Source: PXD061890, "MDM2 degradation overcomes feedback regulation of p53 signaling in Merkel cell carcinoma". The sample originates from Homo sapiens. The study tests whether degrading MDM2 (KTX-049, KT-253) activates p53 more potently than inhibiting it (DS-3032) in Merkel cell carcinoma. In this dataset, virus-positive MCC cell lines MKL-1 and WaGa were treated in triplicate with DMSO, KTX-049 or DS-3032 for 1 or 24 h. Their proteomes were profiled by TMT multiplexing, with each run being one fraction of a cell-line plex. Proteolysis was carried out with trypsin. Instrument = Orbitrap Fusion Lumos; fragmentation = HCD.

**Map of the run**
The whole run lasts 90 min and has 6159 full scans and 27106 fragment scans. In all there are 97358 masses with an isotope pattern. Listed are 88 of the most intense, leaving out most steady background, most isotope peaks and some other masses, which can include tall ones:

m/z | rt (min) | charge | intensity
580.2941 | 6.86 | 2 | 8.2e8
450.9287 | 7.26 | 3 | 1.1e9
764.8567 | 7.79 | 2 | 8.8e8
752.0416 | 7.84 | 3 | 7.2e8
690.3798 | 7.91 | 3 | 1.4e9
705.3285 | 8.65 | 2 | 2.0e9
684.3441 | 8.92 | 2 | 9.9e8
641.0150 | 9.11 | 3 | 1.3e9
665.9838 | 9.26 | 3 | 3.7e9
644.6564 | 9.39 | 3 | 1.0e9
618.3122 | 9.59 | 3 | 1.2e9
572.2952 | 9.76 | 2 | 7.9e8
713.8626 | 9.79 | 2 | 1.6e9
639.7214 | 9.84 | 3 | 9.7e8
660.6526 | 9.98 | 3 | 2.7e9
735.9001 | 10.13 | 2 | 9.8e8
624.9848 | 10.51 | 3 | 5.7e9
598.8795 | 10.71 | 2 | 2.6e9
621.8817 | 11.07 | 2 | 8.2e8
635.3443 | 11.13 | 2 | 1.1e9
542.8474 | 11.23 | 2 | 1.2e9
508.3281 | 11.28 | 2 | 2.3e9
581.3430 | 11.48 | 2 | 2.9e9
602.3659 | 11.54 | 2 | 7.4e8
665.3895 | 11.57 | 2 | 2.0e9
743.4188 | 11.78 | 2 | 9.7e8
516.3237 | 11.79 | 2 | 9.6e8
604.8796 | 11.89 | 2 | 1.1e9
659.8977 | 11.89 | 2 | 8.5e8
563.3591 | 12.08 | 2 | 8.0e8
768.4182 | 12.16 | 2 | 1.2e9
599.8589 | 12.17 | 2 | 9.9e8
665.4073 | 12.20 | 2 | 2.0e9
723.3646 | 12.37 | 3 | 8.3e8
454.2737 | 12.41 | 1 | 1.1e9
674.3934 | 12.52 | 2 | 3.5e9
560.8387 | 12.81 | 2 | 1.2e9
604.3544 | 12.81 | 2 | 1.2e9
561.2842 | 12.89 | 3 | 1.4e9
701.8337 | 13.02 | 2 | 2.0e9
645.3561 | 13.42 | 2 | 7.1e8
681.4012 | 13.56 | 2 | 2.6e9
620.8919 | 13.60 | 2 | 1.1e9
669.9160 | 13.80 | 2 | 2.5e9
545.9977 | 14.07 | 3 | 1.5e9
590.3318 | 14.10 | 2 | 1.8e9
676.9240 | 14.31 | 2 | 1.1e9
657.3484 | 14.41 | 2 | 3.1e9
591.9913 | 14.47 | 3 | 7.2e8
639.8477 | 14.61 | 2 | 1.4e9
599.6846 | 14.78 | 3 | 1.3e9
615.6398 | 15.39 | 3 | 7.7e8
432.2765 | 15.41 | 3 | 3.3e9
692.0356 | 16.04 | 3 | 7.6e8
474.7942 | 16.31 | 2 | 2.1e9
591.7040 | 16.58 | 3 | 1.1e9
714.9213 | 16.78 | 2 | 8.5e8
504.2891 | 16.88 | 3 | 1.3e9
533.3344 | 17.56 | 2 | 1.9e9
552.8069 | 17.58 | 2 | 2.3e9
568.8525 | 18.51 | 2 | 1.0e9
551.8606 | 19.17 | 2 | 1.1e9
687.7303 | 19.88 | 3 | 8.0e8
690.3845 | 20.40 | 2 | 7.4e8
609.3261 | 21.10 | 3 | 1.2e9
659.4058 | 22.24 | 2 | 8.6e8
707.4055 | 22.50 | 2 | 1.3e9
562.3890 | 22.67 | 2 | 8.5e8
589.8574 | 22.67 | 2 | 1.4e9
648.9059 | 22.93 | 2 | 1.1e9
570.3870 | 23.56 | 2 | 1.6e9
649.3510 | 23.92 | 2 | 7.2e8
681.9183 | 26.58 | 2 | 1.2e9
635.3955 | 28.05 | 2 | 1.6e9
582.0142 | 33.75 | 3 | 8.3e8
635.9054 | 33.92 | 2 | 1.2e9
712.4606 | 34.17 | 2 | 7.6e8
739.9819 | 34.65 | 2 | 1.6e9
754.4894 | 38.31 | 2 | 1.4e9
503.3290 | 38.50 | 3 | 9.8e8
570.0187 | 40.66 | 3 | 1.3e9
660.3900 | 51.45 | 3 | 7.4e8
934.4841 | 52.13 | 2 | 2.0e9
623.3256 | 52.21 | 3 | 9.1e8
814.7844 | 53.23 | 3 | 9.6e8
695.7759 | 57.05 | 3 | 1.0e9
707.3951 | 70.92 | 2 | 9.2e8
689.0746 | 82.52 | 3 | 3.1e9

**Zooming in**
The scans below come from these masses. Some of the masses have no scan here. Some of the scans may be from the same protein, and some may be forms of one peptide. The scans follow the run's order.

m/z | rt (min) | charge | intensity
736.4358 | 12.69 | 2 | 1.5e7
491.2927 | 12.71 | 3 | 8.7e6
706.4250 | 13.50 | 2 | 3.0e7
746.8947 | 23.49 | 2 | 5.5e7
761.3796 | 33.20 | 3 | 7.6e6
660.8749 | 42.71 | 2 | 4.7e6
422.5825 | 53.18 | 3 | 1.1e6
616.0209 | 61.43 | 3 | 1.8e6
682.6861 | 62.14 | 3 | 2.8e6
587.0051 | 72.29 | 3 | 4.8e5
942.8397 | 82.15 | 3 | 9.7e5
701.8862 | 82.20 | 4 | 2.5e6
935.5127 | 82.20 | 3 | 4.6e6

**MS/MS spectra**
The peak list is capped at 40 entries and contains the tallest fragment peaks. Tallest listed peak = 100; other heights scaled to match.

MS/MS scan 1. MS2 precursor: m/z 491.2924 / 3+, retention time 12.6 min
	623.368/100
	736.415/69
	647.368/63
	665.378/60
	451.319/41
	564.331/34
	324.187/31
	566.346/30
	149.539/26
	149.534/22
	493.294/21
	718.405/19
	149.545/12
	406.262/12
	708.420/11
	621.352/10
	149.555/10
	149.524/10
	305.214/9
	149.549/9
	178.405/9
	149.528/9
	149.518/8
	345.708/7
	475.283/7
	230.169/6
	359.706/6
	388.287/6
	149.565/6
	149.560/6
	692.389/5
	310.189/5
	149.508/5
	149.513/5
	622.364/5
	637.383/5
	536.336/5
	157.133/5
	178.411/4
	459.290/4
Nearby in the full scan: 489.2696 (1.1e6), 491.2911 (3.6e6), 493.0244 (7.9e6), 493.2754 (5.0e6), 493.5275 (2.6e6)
Annotation: cleaved tag 305.214 | b1 406.262 | y1 451.319 | b2-H2O 475.283 | b2 493.294 | a3 536.336 | b3 564.331 | y2 566.346 | y3 623.368 | a4 637.383 | b4-H2O 647.368 | b4 665.378 | a5 708.420 | b5-H2O 718.405 | b5 736.415
Potential peptides: {"(+304.21)-TSATALGDK(+304.21)": "99%"}
From: Elongin-A (ELOA, Q14241)

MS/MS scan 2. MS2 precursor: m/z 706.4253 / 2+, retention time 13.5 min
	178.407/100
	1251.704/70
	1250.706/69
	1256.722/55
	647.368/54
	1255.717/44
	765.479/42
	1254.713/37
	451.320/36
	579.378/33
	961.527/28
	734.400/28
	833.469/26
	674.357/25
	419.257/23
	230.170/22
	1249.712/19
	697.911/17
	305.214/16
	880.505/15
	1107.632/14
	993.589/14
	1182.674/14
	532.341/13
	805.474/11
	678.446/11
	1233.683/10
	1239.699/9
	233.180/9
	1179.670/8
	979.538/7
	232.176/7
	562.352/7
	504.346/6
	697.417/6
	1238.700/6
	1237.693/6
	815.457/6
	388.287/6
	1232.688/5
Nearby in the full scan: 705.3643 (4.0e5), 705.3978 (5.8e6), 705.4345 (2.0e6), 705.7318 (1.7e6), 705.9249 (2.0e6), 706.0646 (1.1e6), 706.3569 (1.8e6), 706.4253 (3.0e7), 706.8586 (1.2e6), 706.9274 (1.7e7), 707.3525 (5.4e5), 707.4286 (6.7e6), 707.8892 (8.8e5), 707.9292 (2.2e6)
Annotation: cleaved tag 305.214 | b1 419.257 | y1 451.320 | a2 504.346 | b2 532.341 | y2-NH3 562.352 | y2 579.378 | b3 647.368 | y3 678.446 | precursor-H2O++ 697.417 | precursor-NH3++ 697.911 | b4 734.400 | y4 765.479 | a5 805.474 | b5-H2O 815.457 | b5 833.469 | y5 880.505 | b6 961.527 | y6 993.589
Potential peptides: {"(+304.21)-NLDSVQK(+304.21)": "99%"}
From: Elongin-A (ELOA, Q14241)

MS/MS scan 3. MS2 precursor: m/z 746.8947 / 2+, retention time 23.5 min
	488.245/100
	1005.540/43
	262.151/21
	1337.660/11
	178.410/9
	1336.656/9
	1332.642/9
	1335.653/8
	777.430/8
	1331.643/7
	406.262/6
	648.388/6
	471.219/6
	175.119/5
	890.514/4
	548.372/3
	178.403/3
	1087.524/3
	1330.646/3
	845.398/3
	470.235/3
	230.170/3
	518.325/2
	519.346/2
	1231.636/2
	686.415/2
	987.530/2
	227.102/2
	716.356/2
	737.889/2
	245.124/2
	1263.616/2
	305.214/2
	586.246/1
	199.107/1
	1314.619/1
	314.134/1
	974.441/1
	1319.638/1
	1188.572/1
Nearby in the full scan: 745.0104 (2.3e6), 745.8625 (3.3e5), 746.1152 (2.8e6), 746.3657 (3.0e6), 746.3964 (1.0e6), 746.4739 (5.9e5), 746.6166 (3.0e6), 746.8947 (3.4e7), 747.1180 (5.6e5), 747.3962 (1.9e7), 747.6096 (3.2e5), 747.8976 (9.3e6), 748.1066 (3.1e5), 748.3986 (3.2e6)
Annotation: y1 175.119 | int PE-CO 199.107 | int PE 227.102 | y2-NH3 245.124 | y2 262.151 | cleaved tag 305.214 | int PES 314.134 | b1 406.262 | y4-H2O 470.235 | y4-NH3 471.219 | y4 488.245 | b2 519.346 | y5-NH3 586.246 | b3 648.388 | y6 716.356 | precursor-H2O++ 737.889 | b4 777.430 | y7 845.398 | b5 890.514 | y8 974.441 | b6-H2O 987.530 | b6 1005.540 | y9 1087.524 | b8 1231.636
Potential peptides: {"(+304.21)-TLEELDPESR": "99%"}
From: Large ribosomal subunit protein mL54 (MRPL54, Q6P161)

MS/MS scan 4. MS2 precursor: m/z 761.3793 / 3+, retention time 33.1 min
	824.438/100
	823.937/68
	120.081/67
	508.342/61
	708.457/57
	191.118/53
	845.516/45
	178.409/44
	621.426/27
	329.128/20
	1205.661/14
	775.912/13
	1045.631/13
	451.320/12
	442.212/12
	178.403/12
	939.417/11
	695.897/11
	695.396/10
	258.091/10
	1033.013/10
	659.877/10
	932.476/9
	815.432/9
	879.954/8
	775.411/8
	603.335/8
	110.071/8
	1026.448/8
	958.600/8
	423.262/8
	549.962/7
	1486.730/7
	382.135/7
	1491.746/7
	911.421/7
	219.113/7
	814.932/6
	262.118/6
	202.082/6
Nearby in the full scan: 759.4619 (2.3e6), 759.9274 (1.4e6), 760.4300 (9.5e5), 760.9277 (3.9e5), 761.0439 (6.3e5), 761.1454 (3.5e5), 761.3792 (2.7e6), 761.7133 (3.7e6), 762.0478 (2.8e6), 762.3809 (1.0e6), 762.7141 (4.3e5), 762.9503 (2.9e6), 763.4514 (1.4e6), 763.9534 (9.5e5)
Annotation: -
Potential peptides: not identified

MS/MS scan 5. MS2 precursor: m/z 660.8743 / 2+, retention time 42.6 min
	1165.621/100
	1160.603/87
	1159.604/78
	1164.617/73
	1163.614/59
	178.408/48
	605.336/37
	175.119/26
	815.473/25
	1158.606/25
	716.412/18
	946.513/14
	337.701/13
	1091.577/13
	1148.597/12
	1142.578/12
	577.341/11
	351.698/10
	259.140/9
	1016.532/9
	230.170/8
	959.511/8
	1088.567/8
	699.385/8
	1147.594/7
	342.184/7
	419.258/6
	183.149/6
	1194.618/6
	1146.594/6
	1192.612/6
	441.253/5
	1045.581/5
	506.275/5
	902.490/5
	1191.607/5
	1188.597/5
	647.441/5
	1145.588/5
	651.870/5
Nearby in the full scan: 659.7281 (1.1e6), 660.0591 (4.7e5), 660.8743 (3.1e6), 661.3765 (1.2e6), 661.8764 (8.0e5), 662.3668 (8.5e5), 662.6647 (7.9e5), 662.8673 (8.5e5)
Annotation: y1 175.119 | y2-NH3 259.140 | int PIM 342.184 | b2 419.258 | int PIMV 441.253 | y4 506.275 | a3 577.341 | b3 605.336 | precursor-H2O++ 651.870 | y6-NH3 699.385 | y6 716.412 | b5 815.473 | y7 902.490 | b6 946.513 | y8 959.511 | b7 1045.581
Potential peptides: {"(+304.21)-GGWPIMVTR": "99%"}
From: D-glucuronyl C5-epimerase (GLCE, O94923)

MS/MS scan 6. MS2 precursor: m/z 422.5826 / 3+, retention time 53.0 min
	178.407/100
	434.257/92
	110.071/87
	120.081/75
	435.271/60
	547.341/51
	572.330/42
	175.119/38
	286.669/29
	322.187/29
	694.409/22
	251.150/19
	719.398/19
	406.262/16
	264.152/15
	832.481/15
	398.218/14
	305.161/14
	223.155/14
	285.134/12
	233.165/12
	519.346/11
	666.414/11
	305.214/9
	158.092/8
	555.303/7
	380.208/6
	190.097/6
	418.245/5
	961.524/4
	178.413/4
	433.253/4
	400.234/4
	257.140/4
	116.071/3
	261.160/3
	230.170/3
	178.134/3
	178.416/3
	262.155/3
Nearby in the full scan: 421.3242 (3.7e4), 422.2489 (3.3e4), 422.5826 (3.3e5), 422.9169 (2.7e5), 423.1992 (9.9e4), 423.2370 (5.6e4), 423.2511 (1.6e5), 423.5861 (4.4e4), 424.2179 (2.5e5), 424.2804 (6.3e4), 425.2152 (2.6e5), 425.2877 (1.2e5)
Annotation: immonium H 110.071 | immonium F 120.081 | y1-NH3 158.092 | y1 175.119 | int HL-CO 223.155 | int LF-CO 233.165 | int HL 251.150 | int FH-CO 257.140 | int LF 261.160 | int FH 285.134 | y4++ 286.669 | y2-NH3 305.161 | cleaved tag 305.214 | y2 322.187 | int LFH 398.218 | a1 406.262 | y3-NH3 418.245 | b1 434.257 | y3 435.271 | a2 519.346 | b2 547.341 | y4-NH3 555.303 | y4 572.330 | a3 666.414 | b3 694.409 | y5 719.398 | y6 832.481
Potential peptides: {"(+304.21)-ELFHLFR": "99%"}
From: Protein MMS22-like (MMS22L, Q6ZRQ5)

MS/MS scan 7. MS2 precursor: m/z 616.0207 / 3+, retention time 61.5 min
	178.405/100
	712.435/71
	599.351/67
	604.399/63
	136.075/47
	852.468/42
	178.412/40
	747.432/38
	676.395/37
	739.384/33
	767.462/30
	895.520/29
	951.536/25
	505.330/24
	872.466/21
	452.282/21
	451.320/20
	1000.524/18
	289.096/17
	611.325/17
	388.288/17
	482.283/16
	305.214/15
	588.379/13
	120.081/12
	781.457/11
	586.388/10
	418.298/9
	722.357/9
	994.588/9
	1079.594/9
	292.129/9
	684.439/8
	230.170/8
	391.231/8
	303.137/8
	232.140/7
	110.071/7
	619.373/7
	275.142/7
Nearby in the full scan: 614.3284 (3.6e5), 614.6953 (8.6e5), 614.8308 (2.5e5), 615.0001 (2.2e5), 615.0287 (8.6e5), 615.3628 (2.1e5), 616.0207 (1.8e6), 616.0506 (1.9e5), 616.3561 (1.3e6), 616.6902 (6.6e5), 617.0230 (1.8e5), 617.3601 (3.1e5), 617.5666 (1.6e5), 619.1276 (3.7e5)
Annotation: immonium H 110.071 | immonium Y 136.075 | y2 232.140 | int YQ 292.129 | cleaved tag 305.214 | b1 418.298 | y4 482.283 | b2 505.330 | b3-H2O 586.388 | b3 604.399 | y5 611.325 | y6-NH3 722.357 | y6 739.384 | b4 767.462 | y7 852.468 | b5 895.520 | y8 951.536 | b6 994.588 | y9 1079.594
Potential peptides: {"(+304.21)-ISVYQVLQEHLGR": "99%"}
From: Bone morphogenetic protein 7 (BMP7, P18075)

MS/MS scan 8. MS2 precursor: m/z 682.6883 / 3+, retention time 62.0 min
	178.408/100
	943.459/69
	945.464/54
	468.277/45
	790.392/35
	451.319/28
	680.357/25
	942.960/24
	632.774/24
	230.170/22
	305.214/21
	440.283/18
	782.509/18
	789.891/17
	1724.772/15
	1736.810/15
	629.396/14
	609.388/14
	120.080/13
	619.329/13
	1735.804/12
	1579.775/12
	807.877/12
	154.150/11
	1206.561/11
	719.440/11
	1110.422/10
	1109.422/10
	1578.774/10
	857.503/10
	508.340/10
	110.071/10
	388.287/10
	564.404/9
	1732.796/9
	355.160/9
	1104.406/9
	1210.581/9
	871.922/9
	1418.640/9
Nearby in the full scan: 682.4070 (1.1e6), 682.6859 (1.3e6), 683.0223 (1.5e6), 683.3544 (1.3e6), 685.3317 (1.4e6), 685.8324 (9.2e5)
Annotation: immonium F 120.080 | cleaved tag 305.214 | a1 440.283 | y1 451.319 | b1 468.277 | y2 564.404 | y8++ 619.329 | b3 680.357 | y4 782.509 | y11++ 789.891 | y11 1578.774 | y11 M+1 1579.775
Potential peptides: {"(+304.21)-YPDENGFDAFLK(+304.21), carrying a sodium ion in place of a proton (+21.982 Da) at an undetermined site": "90%"}
From: Nardilysin (NRDC, O43847)

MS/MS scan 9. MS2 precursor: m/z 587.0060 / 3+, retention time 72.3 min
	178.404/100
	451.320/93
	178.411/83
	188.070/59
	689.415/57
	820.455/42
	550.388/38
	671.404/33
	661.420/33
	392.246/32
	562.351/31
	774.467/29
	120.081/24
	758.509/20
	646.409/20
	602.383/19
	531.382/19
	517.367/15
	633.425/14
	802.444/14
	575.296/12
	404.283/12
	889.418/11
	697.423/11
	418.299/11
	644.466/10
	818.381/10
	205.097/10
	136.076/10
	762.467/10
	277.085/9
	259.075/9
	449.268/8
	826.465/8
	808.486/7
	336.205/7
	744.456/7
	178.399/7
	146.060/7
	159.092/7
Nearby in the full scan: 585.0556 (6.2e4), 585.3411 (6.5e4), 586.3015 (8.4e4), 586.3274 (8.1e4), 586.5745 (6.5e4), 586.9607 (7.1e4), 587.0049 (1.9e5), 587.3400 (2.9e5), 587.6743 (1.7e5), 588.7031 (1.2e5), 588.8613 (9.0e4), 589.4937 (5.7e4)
Annotation: b1 392.246 | y1 451.320 | y2 550.388 | b3 602.383 | y3-CH4SO 633.425 | a4 661.420 | b4-H2O 671.404 | b4 689.415 | y3 697.423 | y4-CH4SO 762.467 | b5-H2O 802.444 | b5 820.455 | y4 826.465
Potential peptides: {"(+304.21)-SPLSMLEM(+15.99)VK(+304.21)": "99%"}
From: Protein MMS22-like (MMS22L, Q6ZRQ5)

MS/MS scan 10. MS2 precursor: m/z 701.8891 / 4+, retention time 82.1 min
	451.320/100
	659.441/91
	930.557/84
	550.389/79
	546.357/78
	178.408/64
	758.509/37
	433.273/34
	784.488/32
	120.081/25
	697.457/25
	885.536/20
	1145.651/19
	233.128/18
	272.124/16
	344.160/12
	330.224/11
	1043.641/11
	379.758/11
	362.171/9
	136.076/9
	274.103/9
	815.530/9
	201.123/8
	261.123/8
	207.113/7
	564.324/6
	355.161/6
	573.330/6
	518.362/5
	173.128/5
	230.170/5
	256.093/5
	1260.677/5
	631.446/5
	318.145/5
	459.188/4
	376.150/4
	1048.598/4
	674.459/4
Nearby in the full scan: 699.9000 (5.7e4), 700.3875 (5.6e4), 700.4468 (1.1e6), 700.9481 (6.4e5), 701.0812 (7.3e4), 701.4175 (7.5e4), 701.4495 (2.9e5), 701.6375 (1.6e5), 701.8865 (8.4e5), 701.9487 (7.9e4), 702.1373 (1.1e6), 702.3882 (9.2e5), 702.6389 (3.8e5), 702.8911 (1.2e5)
Annotation: immonium F 120.081 | immonium Y 136.076 | int TV-CO 173.128 | int TV 201.123 | int PY-CO 233.128 | int GDT-H2O 256.093 | int PY 261.123 | int VGD 272.124 | int GDT 274.103 | int PYT-H2O 344.160 | int PYT 362.171 | int DPY 376.150 | b1 433.273 | y1 451.320 | a2 518.362 | b2 546.357 | y2 550.389 | y7-H2O++ 564.324 | y7++ 573.330 | a3 631.446 | b3 659.441 | y3 697.457 | b4 758.509 | y4 784.488 | b5 815.530 | y5 885.536 | b6 930.557 | b7 1043.641 | y6 1048.598 | y7 1145.651 | y8 1260.677
Potential peptides: {"(+304.21)-QILVGDIGDTVEDPYTSFVK(+304.21)": "99%"}
From: Cofilin-2 (CFL2, Q9Y281)

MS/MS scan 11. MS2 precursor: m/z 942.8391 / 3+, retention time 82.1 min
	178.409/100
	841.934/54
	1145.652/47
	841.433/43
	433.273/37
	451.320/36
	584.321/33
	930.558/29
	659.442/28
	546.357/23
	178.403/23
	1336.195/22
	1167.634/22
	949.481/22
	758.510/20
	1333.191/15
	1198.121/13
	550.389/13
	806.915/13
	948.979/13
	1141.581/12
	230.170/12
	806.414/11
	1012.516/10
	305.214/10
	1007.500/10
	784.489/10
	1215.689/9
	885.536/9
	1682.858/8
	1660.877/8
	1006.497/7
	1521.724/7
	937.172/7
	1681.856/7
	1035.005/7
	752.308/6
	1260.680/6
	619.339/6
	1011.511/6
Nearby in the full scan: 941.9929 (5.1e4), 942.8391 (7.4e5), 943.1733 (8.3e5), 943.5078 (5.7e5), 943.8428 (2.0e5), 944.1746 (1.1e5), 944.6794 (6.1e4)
Relative to scan 10, this peptide measures about 21.97 Da heavier. Shared peaks include that scan's b3, b4, b6, y1, y2, y4, y5 and y7.
Annotation: cleaved tag 305.214 | b1 433.273 | y1 451.320 | b2 546.357 | y2 550.389 | b3 659.442 | b4 758.510 | y4 784.489 | y11++ 806.414 | y11++ M+1 806.915 | y5 885.536 | b6 930.558 | precursor-NH3+++ 937.172 | y14++ 948.979 | y14++ M+1 949.481 | y15++ 1006.497 | y16++ 1035.005 | y7 1145.652 | b9 1215.689 | b13 1681.856 | b13 M+1 1682.858
Potential peptides: {"(+304.21)-QILVGDIGDTVEDPYTSFVK(+304.21), carrying a sodium ion in place of a proton (+21.982 Da) at an undetermined site": "90%"}
From: Cofilin-2 (CFL2, Q9Y281)

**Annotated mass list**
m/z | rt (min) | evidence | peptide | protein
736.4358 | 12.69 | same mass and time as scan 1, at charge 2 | (+304.21)-TSATALGDK(+304.21) | ELOA
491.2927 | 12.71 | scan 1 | (+304.21)-TSATALGDK(+304.21) | ELOA
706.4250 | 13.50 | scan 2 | (+304.21)-NLDSVQK(+304.21) | ELOA
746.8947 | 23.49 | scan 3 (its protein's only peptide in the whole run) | (+304.21)-TLEELDPESR | MRPL54 (rests on one peptide)
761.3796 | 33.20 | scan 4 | unlabelled | -
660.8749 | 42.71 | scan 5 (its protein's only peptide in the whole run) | (+304.21)-GGWPIMVTR | GLCE (rests on one peptide)
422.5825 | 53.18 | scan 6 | (+304.21)-ELFHLFR | MMS22L
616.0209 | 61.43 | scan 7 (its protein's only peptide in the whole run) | (+304.21)-ISVYQVLQEHLGR | BMP7 (rests on one peptide)
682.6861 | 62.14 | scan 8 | (+304.21)-YPDENGFDAFLK(+304.21) + a sodium ion in place of a proton (+21.982 Da) (site open) | NRDC
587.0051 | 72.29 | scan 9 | (+304.21)-SPLSMLEM(+15.99)VK(+304.21) | MMS22L
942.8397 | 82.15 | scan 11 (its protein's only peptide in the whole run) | (+304.21)-QILVGDIGDTVEDPYTSFVK(+304.21) + a sodium ion in place of a proton (+21.982 Da) (site open) | CFL2 (rests on one peptide)
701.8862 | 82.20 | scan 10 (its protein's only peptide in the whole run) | (+304.21)-QILVGDIGDTVEDPYTSFVK(+304.21) | CFL2 (rests on one peptide)
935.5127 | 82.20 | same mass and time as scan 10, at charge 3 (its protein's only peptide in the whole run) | (+304.21)-QILVGDIGDTVEDPYTSFVK(+304.21) | CFL2 (rests on one peptide)

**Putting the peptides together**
- Scans 1 and 2: 2 peptides of Elongin-A (ELOA, Q14241). These scans cover residues 426-434 and 447-453 of its 772 residues.
- Scans 6 and 9: 2 peptides of Protein MMS22-like (MMS22L, Q6ZRQ5). These scans cover residues 91-97 and 454-463 of its 1243 residues.